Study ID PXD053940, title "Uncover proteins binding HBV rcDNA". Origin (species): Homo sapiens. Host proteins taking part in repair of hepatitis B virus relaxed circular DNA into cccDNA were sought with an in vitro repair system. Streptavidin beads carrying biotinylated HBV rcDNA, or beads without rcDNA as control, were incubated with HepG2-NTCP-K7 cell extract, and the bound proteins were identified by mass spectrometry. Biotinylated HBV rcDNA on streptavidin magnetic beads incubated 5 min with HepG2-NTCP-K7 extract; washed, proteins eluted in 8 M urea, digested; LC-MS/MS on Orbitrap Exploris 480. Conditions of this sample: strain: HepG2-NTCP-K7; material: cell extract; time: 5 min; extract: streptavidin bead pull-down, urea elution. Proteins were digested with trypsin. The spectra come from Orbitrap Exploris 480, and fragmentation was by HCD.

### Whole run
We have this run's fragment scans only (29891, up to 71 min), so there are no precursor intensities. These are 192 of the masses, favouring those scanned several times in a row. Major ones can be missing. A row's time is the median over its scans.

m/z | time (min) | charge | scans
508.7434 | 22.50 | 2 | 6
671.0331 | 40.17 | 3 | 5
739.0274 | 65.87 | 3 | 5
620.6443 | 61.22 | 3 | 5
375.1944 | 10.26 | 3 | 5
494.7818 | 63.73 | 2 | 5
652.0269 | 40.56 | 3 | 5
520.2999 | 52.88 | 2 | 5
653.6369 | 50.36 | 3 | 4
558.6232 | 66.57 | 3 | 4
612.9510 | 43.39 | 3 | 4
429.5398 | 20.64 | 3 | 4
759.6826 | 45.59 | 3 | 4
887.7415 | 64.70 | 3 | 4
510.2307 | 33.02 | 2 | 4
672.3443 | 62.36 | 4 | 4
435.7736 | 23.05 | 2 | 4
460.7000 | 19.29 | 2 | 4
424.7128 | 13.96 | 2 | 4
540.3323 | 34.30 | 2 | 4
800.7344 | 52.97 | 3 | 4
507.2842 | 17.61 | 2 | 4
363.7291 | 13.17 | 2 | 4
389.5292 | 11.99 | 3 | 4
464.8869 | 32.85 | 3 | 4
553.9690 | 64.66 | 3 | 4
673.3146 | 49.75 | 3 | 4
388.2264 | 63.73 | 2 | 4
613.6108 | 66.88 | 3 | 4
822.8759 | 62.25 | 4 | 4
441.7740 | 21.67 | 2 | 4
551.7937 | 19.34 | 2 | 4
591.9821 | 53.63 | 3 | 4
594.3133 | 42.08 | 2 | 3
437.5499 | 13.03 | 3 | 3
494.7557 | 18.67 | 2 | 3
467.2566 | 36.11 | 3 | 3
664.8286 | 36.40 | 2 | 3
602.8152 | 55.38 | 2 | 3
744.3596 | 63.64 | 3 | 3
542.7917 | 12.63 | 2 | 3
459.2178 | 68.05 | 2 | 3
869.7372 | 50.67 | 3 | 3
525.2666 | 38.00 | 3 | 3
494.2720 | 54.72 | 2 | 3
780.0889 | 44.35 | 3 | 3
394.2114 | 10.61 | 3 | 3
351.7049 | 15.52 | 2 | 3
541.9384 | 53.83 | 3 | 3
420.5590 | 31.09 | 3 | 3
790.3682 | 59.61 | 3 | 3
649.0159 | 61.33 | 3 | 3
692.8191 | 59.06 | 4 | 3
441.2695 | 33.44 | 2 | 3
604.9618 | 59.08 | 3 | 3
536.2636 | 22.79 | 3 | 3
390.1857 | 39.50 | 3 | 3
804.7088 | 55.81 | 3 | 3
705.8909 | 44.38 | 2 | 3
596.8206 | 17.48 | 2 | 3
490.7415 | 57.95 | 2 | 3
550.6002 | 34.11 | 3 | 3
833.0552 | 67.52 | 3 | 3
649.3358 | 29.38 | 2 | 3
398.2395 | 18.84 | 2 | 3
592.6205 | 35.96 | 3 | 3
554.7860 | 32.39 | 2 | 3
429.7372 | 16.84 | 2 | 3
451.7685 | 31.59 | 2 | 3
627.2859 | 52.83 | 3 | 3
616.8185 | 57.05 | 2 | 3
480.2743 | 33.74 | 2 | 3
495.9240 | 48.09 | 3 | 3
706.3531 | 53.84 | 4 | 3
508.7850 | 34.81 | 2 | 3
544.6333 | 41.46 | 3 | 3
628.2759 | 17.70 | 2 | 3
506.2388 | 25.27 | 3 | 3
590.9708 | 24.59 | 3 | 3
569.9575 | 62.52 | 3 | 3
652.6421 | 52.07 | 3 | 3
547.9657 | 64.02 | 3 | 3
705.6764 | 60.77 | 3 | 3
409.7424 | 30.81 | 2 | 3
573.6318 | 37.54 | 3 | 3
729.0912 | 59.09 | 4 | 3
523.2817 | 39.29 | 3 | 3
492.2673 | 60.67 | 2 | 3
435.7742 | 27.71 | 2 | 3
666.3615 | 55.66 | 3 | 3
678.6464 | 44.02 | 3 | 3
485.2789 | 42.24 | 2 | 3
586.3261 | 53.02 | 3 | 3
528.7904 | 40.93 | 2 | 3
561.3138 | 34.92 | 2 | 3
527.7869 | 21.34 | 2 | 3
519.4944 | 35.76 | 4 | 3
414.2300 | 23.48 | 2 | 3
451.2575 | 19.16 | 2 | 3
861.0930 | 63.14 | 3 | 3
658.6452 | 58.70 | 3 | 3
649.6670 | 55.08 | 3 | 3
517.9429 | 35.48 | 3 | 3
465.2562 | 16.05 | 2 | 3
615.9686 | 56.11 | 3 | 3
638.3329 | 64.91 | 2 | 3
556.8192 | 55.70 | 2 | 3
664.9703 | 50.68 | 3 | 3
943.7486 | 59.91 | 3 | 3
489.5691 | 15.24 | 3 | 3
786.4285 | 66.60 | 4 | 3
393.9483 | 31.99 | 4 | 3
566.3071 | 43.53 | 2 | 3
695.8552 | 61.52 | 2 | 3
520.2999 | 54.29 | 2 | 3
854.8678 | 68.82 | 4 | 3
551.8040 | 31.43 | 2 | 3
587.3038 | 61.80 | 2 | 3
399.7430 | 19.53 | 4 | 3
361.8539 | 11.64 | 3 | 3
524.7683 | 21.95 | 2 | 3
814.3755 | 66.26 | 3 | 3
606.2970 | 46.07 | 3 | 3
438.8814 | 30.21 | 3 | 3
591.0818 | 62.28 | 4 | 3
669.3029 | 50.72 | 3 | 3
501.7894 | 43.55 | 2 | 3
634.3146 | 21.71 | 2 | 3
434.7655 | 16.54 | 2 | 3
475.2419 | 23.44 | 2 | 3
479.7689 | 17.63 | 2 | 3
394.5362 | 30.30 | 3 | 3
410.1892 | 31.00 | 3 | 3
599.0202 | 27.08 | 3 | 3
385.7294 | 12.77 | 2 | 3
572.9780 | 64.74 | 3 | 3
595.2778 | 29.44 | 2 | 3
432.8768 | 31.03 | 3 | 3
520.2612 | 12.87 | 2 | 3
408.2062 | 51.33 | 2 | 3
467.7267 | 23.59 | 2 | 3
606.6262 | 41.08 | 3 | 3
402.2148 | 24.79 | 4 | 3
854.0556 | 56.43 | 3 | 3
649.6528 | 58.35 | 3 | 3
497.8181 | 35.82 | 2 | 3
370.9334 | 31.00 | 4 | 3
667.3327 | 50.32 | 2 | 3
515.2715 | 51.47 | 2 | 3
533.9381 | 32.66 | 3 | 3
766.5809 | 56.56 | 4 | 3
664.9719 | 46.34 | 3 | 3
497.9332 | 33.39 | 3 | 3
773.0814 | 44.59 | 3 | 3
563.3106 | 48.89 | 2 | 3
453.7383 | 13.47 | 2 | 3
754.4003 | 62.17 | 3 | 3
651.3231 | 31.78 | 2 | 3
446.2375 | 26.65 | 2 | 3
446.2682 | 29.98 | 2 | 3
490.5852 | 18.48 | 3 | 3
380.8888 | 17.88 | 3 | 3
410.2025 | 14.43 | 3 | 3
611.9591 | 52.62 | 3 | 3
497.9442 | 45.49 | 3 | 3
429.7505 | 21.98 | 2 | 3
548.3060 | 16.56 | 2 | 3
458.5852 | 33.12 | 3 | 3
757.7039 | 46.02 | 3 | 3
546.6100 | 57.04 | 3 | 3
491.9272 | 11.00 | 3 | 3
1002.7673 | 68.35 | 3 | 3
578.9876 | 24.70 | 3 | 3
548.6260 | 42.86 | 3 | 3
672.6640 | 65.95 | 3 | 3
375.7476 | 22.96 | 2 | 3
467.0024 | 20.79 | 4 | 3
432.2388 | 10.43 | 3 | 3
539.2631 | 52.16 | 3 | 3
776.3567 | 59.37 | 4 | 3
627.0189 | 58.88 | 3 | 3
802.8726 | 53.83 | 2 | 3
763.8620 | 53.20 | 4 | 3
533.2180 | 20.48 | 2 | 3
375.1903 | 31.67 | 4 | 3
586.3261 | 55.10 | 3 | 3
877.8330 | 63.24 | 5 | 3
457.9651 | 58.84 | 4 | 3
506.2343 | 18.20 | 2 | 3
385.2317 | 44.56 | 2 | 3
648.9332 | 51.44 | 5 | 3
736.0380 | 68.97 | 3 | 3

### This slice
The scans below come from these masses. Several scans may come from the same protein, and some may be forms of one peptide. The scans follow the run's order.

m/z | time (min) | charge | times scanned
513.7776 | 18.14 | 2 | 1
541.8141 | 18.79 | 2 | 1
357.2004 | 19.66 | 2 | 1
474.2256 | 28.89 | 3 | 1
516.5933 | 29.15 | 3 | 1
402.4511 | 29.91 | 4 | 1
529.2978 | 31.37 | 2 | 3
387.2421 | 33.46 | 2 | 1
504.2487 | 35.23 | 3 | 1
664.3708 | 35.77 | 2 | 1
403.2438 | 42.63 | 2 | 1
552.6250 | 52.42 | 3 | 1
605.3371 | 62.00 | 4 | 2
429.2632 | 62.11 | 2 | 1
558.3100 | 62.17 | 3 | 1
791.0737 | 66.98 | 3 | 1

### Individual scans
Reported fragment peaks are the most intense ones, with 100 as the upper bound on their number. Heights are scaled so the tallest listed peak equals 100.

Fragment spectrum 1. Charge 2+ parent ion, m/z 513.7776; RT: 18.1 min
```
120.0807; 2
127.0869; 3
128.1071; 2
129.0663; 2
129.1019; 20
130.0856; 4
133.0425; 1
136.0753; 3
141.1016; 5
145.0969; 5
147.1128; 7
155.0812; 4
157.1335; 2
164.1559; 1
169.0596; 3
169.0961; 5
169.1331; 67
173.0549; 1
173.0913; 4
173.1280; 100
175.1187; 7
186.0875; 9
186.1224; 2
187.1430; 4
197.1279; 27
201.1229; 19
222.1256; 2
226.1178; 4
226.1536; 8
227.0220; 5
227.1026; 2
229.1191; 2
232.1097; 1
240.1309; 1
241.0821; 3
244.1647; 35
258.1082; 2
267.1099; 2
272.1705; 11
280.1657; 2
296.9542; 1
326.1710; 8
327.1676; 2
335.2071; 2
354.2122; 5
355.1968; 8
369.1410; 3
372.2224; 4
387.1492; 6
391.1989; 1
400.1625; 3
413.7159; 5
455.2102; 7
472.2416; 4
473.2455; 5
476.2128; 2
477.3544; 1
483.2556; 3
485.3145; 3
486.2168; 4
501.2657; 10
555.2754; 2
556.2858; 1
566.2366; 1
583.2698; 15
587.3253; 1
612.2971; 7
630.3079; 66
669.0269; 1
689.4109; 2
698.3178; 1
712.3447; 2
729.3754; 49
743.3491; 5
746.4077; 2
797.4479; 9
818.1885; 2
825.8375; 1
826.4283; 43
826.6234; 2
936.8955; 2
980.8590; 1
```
Best match: SLPVEEQPK
Conf.: 99%
From: Pre-mRNA-processing-splicing factor 8 (PRPF8, Q6P2Q9)
Assigned peaks: 173.1280 [a(2)], 169.1331 [internal-PV-CO], 630.3079 [y(5)], 729.3754 [y(6)], 826.4283 [y(7)], 244.1647 [y(2)], 197.1279 [internal-PV], 129.1019 [y(1)-H2O], 201.1229 [b(2)], 583.2698 [internal-PVEEQ], 501.2657 [y(4)], 326.1710 [internal-PVE], 226.1536 [y(2)-H2O], 355.1968 [y(3)-NH3], 455.2102 [internal-PVEE], 147.1128 [y(1)], 612.2971 [y(5)-H2O], 387.1492 [internal-EEQ], 413.7159 [y(7) 2+], 354.2122 [y(3)-H2O], 226.1178 [internal-QP], 130.0856 [y(1)-NH3], 372.2224 [y(3)], 486.2168 [internal-VEEQ], 369.1410 [internal-EEQ-H2O], 483.2556 [y(4)-H2O], 229.1191 [internal-VE], 712.3447 [y(6)-NH3], 258.1082 [internal-EQ], 280.1657 [b(3)-H2O]

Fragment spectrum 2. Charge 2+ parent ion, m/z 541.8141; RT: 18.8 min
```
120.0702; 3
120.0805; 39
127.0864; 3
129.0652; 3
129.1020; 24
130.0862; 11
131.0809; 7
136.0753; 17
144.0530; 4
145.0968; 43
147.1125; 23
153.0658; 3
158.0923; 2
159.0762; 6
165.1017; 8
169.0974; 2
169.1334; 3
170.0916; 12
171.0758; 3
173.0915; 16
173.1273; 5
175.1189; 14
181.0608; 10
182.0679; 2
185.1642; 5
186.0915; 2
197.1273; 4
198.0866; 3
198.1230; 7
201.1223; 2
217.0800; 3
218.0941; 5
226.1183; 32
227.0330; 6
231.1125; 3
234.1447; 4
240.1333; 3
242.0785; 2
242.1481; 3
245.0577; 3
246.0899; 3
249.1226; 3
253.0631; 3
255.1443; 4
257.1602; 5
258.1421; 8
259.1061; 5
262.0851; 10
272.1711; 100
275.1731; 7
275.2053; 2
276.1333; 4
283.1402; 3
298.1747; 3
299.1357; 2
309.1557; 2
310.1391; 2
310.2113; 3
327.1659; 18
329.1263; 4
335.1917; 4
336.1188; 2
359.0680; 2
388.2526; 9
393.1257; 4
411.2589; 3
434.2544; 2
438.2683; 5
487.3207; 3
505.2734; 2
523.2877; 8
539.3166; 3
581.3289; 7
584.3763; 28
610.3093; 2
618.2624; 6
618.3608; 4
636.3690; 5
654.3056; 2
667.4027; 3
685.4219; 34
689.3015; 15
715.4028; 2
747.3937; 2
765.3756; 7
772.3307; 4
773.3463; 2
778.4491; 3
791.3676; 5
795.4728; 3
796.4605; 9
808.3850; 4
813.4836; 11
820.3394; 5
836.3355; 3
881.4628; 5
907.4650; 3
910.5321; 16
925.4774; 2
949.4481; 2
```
Best match: TAPQTPVLQK
Conf.: 99%
From: Myosin light chain kinase, smooth muscle (MYLK, Q15746)
Assigned peaks: 145.0968 [a(2)], 685.4219 [y(6)], 584.3763 [y(5)], 129.1020 [y(1)-H2O], 147.1125 [y(1)], 327.1659 [internal-PQT], 910.5321 [y(8)], 173.0915 [b(2)], 813.4836 [y(7)], 130.0862 [y(1)-NH3], 796.4605 [y(7)-NH3], 388.2526 [y(3)], 258.1421 [y(2)-NH3], 523.2877 [internal-PQTPV], 275.1731 [y(2)], 257.1602 [y(2)-H2O], 438.2683 [internal-PVLQ], 636.3690 [internal-PQTPVL], 667.4027 [y(6)-H2O], 242.1481 [a(3)], 298.1747 [internal-TPV], 411.2589 [internal-TPVL], 487.3207 [y(4)], 310.2113 [internal-PVL], 795.4728 [y(7)-H2O], 309.1557 [internal-PQT-H2O]

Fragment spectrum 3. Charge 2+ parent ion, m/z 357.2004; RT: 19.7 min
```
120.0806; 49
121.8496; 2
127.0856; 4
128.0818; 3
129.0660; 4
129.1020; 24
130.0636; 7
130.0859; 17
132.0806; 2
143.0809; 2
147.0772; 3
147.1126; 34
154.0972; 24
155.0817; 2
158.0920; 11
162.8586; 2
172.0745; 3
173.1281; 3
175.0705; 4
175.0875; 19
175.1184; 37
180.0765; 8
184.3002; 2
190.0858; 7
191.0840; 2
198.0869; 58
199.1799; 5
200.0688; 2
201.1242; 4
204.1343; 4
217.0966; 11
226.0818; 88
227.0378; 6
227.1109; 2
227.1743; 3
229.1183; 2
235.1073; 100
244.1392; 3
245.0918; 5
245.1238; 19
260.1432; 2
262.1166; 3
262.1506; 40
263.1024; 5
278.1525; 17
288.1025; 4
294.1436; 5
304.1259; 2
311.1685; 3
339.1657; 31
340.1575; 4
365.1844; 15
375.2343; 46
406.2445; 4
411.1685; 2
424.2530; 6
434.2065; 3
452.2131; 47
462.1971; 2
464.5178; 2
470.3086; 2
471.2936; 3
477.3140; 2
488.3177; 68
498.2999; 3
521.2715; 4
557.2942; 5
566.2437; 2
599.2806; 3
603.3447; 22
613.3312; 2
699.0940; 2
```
Best match: unknown

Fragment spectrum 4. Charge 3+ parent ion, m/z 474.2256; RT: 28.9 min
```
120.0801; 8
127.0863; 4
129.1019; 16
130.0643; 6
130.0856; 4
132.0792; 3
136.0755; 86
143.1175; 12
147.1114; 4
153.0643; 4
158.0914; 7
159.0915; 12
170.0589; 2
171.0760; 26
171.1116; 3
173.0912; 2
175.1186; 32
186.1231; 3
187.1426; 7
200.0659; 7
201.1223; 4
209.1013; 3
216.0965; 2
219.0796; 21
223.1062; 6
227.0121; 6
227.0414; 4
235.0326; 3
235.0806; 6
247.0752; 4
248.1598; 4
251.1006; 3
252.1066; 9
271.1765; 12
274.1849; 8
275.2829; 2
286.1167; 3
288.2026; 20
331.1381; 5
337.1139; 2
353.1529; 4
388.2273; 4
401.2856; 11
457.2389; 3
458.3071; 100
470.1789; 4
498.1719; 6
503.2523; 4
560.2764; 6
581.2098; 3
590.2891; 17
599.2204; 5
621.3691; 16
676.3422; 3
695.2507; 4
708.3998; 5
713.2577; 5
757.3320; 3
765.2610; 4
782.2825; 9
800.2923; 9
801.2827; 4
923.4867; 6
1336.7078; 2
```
Best match: DMNHTNSYGIIR
Conf.: 99%
From: Pre-mRNA-processing-splicing factor 8 (PRPF8, Q6P2Q9)
Assigned peaks: 458.3071 [y(4)], 136.0755 [immonium Y], 175.1186 [y(1)], 219.0796 [a(2)], 288.2026 [y(2)], 621.3691 [y(5)], 143.1175 [internal-GI-CO], 271.1765 [y(2)-NH3], 401.2856 [y(3)], 252.1066 [internal-NH], 782.2825 [b(7)-H2O], 800.2923 [b(7)], 158.0914 [y(1)-NH3], 923.4867 [y(8)], 223.1062 [internal-SY-CO], 498.1719 [b(4)], 708.3998 [y(6)], 713.2577 [b(6)], 599.2204 [b(5)], 247.0752 [b(2)], 353.1529 [internal-NHT], 470.1789 [a(4)], 695.2507 [b(6)-H2O], 171.1116 [internal-GI], 581.2098 [b(5)-H2O], 251.1006 [internal-SY], 216.0965 [internal-TN]

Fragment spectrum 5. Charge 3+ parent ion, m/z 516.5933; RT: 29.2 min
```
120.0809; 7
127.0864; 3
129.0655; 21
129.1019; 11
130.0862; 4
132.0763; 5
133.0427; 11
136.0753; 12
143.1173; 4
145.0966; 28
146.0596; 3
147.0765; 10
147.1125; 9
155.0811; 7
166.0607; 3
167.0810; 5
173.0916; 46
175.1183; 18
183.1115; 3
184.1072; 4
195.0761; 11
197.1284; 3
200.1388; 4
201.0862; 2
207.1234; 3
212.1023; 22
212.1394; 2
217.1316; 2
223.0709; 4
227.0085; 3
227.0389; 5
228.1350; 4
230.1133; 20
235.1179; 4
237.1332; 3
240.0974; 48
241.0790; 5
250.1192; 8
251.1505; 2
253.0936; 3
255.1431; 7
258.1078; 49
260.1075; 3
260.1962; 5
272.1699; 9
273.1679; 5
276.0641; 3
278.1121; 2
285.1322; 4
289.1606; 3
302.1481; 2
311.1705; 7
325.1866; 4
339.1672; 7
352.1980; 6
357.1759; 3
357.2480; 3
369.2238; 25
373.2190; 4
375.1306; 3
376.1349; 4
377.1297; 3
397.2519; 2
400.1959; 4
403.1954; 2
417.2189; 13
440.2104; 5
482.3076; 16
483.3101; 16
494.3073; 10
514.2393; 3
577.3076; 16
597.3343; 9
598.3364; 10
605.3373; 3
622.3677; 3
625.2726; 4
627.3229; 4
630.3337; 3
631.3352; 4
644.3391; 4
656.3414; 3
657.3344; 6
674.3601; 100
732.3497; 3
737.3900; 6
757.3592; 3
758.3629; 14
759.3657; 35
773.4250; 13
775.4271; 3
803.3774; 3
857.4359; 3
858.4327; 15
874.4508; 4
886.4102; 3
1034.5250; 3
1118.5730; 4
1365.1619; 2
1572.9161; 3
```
Best match: NYVHFAATQVQNR
Conf.: 90%
From: E3 ubiquitin-protein ligase TRIM33 (TRIM33, Q9UPN9)
Assigned peaks: 175.1183 [y(1)], 417.2189 [y(3)], 136.0753 [immonium Y], 250.1192 [a(2)], 120.0809 [immonium F], 644.3391 [y(5)], 400.1959 [y(3)-NH3], 627.3229 [y(5)-NH3], 1034.5250 [y(9)], 732.3497 [b(6)], 289.1606 [y(2)], 803.3774 [b(7)], 514.2393 [b(4)], 886.4102 [b(8)-H2O], 278.1121 [b(2)]

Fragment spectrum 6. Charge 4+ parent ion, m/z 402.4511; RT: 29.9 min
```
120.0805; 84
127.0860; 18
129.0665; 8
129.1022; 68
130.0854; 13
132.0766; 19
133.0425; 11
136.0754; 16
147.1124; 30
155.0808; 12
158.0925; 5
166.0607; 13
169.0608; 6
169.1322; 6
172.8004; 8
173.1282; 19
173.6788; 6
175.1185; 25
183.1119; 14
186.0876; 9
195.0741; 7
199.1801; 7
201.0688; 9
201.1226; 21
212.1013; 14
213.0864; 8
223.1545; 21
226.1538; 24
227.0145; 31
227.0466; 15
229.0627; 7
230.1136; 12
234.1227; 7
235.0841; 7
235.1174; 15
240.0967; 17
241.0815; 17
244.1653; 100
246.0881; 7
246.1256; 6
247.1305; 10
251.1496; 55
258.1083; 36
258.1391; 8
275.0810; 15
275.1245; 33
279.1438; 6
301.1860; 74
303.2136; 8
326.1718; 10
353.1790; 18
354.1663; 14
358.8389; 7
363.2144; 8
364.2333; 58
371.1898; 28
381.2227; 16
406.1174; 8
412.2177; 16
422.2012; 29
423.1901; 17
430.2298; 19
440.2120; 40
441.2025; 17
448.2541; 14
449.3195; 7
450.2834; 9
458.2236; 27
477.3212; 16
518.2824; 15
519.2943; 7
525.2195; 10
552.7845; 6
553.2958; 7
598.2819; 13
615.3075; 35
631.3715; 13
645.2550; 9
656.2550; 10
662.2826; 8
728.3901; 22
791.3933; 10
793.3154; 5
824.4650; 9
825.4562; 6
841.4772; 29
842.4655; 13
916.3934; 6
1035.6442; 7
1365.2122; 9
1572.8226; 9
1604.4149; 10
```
Best match: QEISIMNC[Carbamidomethyl]LHHPK
Conf.: 99%
From: Myosin light chain kinase, smooth muscle (MYLK, Q15746)
Assigned peaks: 244.1653 [y(2)], 129.1022 [y(1)-H2O], 440.2120 [b(4)-H2O], 258.1083 [b(2)], 147.1124 [y(1)], 371.1898 [b(3)], 458.2236 [b(4)], 226.1538 [y(2)-H2O], 353.1790 [b(3)-H2O], 241.0815 [b(2)-NH3], 441.2025 [b(4)-NH3], 240.0967 [b(2)-H2O], 381.2227 [y(3)], 518.2824 [y(4)], 354.1663 [b(3)-NH3], 631.3715 [y(5)], 130.0854 [y(1)-NH3], 230.1136 [a(2)], 133.0425 [immonium C(cam)], 525.2195 [internal-NC[Carbamidomethyl]LH], 791.3933 [y(6)], 363.2144 [y(3)-H2O], 406.1174 [internal-MNC[Carbamidomethyl]], 553.2958 [b(5)-H2O]
Further peaks fit a co-eluting peptide: ILHLLGQEGPK (3+, m/z 402.24): 301.1860 [y(3)], 364.2333 [b(3)], 430.2298 [y(4)], 477.3212 [b(4)], 615.3075 [y(6)], 728.3901 [y(7)], 841.4772 [y(8)]

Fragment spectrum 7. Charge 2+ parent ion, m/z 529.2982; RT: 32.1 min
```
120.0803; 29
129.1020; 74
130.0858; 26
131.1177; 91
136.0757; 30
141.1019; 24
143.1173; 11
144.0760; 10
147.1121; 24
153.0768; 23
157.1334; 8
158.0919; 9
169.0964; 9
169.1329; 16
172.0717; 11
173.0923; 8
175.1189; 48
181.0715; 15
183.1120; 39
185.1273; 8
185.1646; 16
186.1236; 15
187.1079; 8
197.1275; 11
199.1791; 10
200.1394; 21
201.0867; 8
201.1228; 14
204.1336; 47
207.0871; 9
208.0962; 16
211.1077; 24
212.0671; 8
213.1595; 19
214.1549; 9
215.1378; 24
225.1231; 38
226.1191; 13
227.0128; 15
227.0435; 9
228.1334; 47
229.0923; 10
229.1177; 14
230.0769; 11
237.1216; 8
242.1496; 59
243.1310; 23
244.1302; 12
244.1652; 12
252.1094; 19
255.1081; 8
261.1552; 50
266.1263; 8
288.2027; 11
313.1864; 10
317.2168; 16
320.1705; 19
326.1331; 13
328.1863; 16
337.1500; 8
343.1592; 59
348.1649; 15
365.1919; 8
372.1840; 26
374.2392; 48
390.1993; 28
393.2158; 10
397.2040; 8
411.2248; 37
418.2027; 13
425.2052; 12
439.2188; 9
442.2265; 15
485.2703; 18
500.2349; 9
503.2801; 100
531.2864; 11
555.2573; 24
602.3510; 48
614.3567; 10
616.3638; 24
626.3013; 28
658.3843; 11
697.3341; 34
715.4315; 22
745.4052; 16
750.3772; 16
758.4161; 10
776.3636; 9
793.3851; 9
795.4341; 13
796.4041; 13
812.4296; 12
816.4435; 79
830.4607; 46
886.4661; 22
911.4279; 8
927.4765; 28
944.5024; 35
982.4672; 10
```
Best match: LNDLVLENK
Conf.: 99%
From: Nuclear factor interleukin-3-regulated protein (NFIL3, Q16649)
Assigned peaks: 503.2801 [y(4)], 129.1020 [y(1)-H2O], 343.1592 [b(3)], 261.1552 [y(2)], 602.3510 [y(5)], 228.1334 [b(2)], 830.4607 [y(7)], 944.5024 [y(8)], 927.4765 [y(8)-NH3], 390.1993 [y(3)], 372.1840 [y(3)-H2O], 130.0858 [y(1)-NH3], 147.1121 [y(1)], 211.1077 [b(2)-NH3], 715.4315 [y(6)], 200.1394 [a(2)], 485.2703 [y(4)-H2O], 328.1863 [internal-DLV], 442.2265 [internal-NDLV], 326.1331 [b(3)-NH3], 244.1302 [y(2)-NH3], 439.2188 [b(4)-NH3]

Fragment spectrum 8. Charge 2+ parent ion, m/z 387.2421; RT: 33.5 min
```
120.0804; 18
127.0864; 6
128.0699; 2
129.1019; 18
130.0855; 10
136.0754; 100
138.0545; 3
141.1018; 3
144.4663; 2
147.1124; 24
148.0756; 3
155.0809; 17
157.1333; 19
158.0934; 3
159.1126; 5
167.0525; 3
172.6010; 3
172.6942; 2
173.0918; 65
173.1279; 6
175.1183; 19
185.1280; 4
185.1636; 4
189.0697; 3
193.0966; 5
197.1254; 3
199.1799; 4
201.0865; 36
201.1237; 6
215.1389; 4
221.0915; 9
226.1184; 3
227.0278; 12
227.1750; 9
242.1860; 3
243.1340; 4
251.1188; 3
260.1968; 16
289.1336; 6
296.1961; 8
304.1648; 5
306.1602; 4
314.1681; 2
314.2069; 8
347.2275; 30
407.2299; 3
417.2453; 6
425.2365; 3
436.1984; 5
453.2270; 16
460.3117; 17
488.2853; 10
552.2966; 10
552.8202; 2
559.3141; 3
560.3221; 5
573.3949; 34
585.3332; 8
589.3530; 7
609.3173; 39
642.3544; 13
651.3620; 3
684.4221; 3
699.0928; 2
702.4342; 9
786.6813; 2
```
Best match: AELLSLK
Conf.: 99%
From: Nuclear factor interleukin-3-regulated protein (NFIL3, Q16649)
Assigned peaks: 173.0918 [a(2)], 201.0865 [b(2)], 573.3949 [y(5)], 347.2275 [y(3)], 147.1124 [y(1)], 129.1019 [y(1)-H2O], 460.3117 [y(4)], 260.1968 [y(2)], 130.0855 [y(1)-NH3], 702.4342 [y(6)], 296.1961 [internal-LLS-H2O], 314.2069 [internal-LLS], 684.4221 [y(6)-H2O], 242.1860 [y(2)-H2O], 314.1681 [b(3)]

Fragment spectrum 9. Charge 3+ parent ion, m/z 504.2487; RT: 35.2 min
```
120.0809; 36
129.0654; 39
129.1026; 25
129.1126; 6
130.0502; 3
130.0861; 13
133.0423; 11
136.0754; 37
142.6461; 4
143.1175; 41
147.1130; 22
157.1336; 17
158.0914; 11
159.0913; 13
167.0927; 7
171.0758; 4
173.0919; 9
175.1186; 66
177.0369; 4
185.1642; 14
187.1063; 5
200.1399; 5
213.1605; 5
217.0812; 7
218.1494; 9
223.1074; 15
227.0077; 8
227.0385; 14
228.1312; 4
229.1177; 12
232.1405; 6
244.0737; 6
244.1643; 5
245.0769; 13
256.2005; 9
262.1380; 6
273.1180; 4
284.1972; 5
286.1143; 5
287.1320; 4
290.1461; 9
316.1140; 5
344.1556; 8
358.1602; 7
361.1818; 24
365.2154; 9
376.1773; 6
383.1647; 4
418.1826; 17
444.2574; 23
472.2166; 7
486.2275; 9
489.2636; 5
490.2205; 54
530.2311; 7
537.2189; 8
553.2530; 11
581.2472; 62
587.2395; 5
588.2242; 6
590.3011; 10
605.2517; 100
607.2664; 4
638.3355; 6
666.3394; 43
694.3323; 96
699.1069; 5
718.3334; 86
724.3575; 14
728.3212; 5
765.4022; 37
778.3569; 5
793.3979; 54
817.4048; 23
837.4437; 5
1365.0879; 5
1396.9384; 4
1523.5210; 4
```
Best match: RC[Carbamidomethyl]TYLVLDEADR
Conf.: 99%
From: Probable ATP-dependent RNA helicase DDX17 (DDX17, Q92841)
Assigned peaks: 605.2517 [y(5)], 694.3323 [b(5)], 718.3334 [y(6)], 175.1186 [y(1)], 581.2472 [b(4)], 490.2205 [y(4)], 793.3979 [b(6)], 666.3394 [a(5)], 765.4022 [a(6)], 136.0754 [immonium Y], 361.1818 [y(3)], 817.4048 [y(7)], 418.1826 [b(3)], 185.1642 [internal-LV-CO], 245.0769 [internal-DE], 229.1177 [internal-LD], 158.0914 [y(1)-NH3], 553.2530 [a(4)], 133.0423 [immonium C(cam)], 290.1461 [y(2)], 344.1556 [y(3)-NH3], 217.0812 [internal-DE-CO], 358.1602 [internal-LDE], 472.2166 [y(4)-H2O], 129.1126 [a(1)], 588.2242 [y(5)-NH3], 213.1605 [internal-LV], 316.1140 [internal-DEA], 587.2395 [y(5)-H2O], 273.1180 [y(2)-NH3]

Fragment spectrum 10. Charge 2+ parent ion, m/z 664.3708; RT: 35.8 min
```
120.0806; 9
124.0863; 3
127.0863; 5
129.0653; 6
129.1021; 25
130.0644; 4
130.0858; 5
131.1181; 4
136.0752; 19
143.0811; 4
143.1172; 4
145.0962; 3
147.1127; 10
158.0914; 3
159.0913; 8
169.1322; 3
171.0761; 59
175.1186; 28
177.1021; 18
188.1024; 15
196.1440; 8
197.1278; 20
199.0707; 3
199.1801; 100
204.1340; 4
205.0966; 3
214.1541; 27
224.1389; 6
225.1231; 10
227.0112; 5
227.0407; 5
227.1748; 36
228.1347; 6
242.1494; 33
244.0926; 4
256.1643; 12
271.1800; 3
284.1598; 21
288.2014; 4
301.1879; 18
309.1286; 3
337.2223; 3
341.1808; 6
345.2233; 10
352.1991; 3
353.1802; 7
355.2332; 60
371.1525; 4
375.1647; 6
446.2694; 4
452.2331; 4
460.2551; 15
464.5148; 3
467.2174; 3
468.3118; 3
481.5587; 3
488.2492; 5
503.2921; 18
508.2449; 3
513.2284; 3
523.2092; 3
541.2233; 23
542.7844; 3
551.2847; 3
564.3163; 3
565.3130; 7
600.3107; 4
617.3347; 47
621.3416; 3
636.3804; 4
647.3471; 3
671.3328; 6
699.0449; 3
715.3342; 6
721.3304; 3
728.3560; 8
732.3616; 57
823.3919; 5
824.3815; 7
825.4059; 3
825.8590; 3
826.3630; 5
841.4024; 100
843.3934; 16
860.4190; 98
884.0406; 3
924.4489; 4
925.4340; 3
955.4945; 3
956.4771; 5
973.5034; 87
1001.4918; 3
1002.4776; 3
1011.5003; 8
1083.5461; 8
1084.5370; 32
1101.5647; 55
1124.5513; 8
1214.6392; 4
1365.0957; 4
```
Best match: LIQIQDNGTGIR
Conf.: 99%
From: DNA mismatch repair protein Mlh1 (MLH1, P40692)
Assigned peaks: 199.1801 [a(2)], 860.4190 [y(8)], 973.5034 [y(9)], 355.2332 [b(3)], 732.3616 [y(7)], 1101.5647 [y(10)], 617.3347 [y(6)], 227.1748 [b(2)], 242.1494 [internal-IQ], 1084.5370 [y(10)-NH3], 175.1186 [y(1)], 214.1541 [internal-IQ-CO], 503.2921 [y(5)], 843.3934 [y(8)-NH3], 345.2233 [y(3)], 1083.5461 [y(10)-H2O], 715.3342 [y(7)-NH3], 956.4771 [y(9)-NH3], 600.3107 [y(6)-NH3], 288.2014 [y(2)], 446.2694 [y(4)], 1214.6392 [y(11)], 244.0926 [internal-QD], 337.2223 [b(3)-H2O], 468.3118 [b(4)], 551.2847 [y(10) 2+], 955.4945 [y(9)-H2O], 158.0914 [y(1)-NH3]

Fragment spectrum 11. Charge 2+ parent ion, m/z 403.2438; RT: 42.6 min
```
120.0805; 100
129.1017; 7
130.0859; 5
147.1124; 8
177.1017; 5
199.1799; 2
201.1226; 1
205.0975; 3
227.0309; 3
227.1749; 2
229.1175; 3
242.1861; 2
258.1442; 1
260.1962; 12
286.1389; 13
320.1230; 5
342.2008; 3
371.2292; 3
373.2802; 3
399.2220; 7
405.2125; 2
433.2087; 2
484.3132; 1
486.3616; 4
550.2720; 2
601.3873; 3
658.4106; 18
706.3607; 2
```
Best match: FGDLILK
Conf.: 99%
From: Pre-mRNA-processing-splicing factor 8 (PRPF8, Q6P2Q9) (or a close relative)
Assigned peaks: 120.0805 [immonium F], 658.4106 [y(6)], 286.1389 [internal-GDL], 260.1962 [y(2)], 147.1124 [y(1)], 399.2220 [internal-GDLI], 129.1017 [y(1)-H2O], 320.1230 [b(3)], 177.1017 [a(2)], 130.0859 [y(1)-NH3], 486.3616 [y(4)], 373.2802 [y(3)], 205.0975 [b(2)], 601.3873 [y(5)], 229.1175 [internal-DL], 342.2008 [internal-DLI], 199.1799 [internal-LI-CO], 227.1749 [internal-LI], 405.2125 [a(4)], 433.2087 [b(4)], 242.1861 [y(2)-H2O], 201.1226 [internal-DL-CO]

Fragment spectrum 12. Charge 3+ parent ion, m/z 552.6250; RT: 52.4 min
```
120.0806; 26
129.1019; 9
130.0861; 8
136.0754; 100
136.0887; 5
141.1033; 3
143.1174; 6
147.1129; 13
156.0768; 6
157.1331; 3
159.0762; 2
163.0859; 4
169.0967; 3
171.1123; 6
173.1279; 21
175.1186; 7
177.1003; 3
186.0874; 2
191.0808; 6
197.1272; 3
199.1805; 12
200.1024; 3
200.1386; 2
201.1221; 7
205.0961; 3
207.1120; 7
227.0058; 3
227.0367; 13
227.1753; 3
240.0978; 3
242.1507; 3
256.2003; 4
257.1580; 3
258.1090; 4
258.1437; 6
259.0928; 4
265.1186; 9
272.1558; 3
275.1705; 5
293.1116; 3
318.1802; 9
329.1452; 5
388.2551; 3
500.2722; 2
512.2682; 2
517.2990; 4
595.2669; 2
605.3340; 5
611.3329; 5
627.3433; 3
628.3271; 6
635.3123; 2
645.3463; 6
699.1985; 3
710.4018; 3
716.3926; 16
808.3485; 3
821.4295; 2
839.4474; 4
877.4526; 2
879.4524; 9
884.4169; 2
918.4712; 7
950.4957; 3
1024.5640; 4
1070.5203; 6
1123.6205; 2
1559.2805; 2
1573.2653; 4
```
Best match: FGLISSTAYAQEIQK
Conf.: 99%
From: Nuclear factor interleukin-3-regulated protein (NFIL3, Q16649)
Assigned peaks: 136.0754 [immonium Y], 120.0806 [immonium F], 173.1279 [internal-IS-CO], 716.3926 [y(6)], 147.1129 [y(1)], 199.1805 [internal-LI-CO], 129.1019 [y(1)-H2O], 879.4524 [y(7)], 318.1802 [b(3)], 130.0861 [y(1)-NH3], 201.1221 [internal-IS], 628.3271 [y(5)-NH3], 258.1437 [y(2)-NH3], 143.1174 [internal-GL-CO], 171.1123 [internal-GL], 645.3463 [y(5)], 275.1705 [y(2)], 605.3340 [b(6)], 329.1452 [internal-AQE], 517.2990 [y(4)], 258.1090 [internal-QE], 242.1507 [internal-IQ], 200.1024 [internal-AQ], 205.0961 [b(2)], 227.1753 [internal-LI], 388.2551 [y(3)], 950.4957 [y(8)], 177.1003 [a(2)], 627.3433 [y(5)-H2O], 257.1580 [y(2)-H2O], 240.0978 [internal-QE-H2O], 500.2722 [y(4)-NH3]

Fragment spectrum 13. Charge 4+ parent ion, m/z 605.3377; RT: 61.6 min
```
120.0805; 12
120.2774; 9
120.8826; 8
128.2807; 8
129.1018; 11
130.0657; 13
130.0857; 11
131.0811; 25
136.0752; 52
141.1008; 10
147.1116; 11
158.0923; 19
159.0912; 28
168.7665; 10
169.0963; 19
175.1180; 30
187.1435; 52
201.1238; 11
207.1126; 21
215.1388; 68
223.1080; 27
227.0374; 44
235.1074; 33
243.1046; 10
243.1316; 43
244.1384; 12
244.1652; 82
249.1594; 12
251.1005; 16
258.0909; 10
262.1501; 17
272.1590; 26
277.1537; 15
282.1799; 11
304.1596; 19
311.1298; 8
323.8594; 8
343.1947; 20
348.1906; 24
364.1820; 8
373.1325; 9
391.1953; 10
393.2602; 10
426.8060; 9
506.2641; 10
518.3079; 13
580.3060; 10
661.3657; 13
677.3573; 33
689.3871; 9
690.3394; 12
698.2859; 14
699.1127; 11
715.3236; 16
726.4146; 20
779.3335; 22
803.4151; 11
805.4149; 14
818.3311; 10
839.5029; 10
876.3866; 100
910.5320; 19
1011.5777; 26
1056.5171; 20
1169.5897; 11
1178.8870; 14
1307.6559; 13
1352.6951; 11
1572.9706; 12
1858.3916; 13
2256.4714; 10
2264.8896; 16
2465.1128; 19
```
Best match: [Carbamidomethyl]-TLAYLLPAIVHINHQPYLER
Conf.: 70%
From: Probable ATP-dependent RNA helicase DDX17 (DDX17, Q92841), if the peptide is right
Assigned peaks: 244.1652 [a(2)], 136.0752 [immonium Y], 677.3573 [y(5)], 175.1180 [y(1)], 272.1590 [b(2)], 131.0811 [a(1)], 348.1906 [internal-LAY], 1056.5171 [y(8)], 343.1947 [b(3)], 158.0923 [y(1)-NH3], 304.1596 [y(2)], 805.4149 [y(6)], 518.3079 [internal-PAIVH], 282.1799 [internal-LPA], 1169.5897 [y(9)], 580.3060 [y(4)]

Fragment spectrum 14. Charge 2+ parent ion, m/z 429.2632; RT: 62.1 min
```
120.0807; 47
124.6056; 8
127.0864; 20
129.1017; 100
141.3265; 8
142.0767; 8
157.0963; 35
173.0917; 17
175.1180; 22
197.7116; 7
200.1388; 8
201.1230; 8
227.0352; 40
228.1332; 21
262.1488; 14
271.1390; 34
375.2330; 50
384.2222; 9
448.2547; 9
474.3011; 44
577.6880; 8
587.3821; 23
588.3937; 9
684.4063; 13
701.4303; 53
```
Best match: [Carbamyl]-INLVLSR
Conf.: 90%
From: Dihydrofolate reductase (DHFR, P00374) (or a close relative)
Assigned peaks: 129.1017 [a(1)], 701.4303 [y(6)], 375.2330 [y(3)], 474.3011 [y(4)], 157.0963 [b(1)], 271.1390 [b(2)], 587.3821 [y(5)], 175.1180 [y(1)], 228.1332 [internal-NL], 262.1488 [y(2)], 684.4063 [y(6)-NH3], 384.2222 [b(3)], 201.1230 [internal-LS], 200.1388 [internal-NL-CO]

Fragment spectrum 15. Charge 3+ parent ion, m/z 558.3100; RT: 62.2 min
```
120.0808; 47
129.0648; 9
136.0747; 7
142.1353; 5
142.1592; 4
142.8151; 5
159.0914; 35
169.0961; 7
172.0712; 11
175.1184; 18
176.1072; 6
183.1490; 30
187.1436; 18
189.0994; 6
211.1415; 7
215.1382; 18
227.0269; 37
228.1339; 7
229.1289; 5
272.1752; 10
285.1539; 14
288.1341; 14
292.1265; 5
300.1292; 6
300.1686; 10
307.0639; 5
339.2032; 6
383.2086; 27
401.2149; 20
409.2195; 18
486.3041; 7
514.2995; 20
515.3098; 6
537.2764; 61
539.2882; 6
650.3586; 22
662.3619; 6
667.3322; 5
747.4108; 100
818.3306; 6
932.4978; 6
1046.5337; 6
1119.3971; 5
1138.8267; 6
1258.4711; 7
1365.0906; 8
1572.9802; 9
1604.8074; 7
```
Best match: ITWLLNGQPIQYAR
Conf.: 99%
From: Myosin light chain kinase, smooth muscle (MYLK, Q15746)
Assigned peaks: 747.4108 [y(6)], 537.2764 [y(4)], 159.0914 [immonium W], 183.1490 [internal-PI-CO], 383.2086 [b(3)-H2O], 650.3586 [y(5)], 401.2149 [b(3)], 514.2995 [b(4)], 215.1382 [b(2)], 175.1184 [y(1)], 187.1436 [a(2)], 409.2195 [y(3)], 285.1539 [internal-LNG], 288.1341 [internal-TW], 172.0712 [internal-NG], 272.1752 [internal-WL-CO], 300.1686 [internal-WL], 211.1415 [internal-PI], 136.0747 [immonium Y], 486.3041 [a(4)], 228.1339 [internal-LN], 1046.5337 [y(9)], 300.1292 [internal-NGQ], 339.2032 [internal-QPI], 932.4978 [y(8)], 292.1265 [internal-QY], 229.1289 [y(2)-NH3]

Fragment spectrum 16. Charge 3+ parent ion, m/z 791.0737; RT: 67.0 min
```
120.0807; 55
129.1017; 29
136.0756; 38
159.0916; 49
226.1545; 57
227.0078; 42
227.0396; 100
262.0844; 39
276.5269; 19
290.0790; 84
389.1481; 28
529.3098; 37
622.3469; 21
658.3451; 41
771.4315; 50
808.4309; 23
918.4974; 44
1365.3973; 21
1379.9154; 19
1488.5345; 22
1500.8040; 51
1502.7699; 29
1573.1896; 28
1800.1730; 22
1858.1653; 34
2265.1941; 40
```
Best match: C[Carbamidomethyl]EVSGIPKPEVAWFLEGTPVR
Conf.: 90%
From: Myosin light chain kinase, smooth muscle (MYLK, Q15746)
Assigned peaks: 290.0790 [b(2)], 226.1545 [internal-PK], 120.0807 [immonium F], 1500.8040 [y(13)], 771.4315 [y(7)], 159.0916 [immonium W], 918.4974 [y(8)], 658.3451 [y(6)], 262.0844 [a(2)], 529.3098 [y(5)], 389.1481 [b(3)]

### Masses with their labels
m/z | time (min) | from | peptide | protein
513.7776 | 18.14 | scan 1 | SLPVEEQPK | PRPF8
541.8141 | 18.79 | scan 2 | TAPQTPVLQK | MYLK
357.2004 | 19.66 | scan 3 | unassigned | -
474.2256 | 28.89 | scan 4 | DMNHTNSYGIIR | PRPF8
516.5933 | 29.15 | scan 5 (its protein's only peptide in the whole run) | NYVHFAATQVQNR | TRIM33 (rests on one peptide)
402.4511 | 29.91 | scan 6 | QEISIMNC[Carbamidomethyl]LHHPK | MYLK
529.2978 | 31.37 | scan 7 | LNDLVLENK | NFIL3
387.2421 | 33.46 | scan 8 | AELLSLK | NFIL3
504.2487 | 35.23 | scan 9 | RC[Carbamidomethyl]TYLVLDEADR | DDX17
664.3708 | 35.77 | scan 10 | LIQIQDNGTGIR | MLH1
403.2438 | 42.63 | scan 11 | FGDLILK | PRPF8 (or a close relative)
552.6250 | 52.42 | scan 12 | FGLISSTAYAQEIQK | NFIL3
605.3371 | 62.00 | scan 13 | [Carbamidomethyl]-TLAYLLPAIVHINHQPYLER (uncertain) | DDX17, if the peptide is right
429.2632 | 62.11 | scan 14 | [Carbamyl]-INLVLSR | DHFR (or a close relative)
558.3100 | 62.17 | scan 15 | ITWLLNGQPIQYAR | MYLK
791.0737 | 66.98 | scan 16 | C[Carbamidomethyl]EVSGIPKPEVAWFLEGTPVR | MYLK

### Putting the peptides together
- Scans 1, 4 and 11: 3 peptides of Pre-mRNA-processing-splicing factor 8 (PRPF8, Q6P2Q9). These scans cover residues 1021-1032, 1851-1859 and 1902-1908 of its 2335 residues. 1 of the peptides could also come from a close relative.
- Scans 2, 6, 15 and 16: 4 peptides of Myosin light chain kinase, smooth muscle (MYLK, Q15746). These scans cover residues 331-340, 435-455, 545-558 and 1508-1520 of its 1914 residues.
- Scans 7, 8 and 12: 3 peptides of Nuclear factor interleukin-3-regulated protein (NFIL3, Q16649). These scans cover residues 96-104, 117-123 and 126-140 of its 462 residues.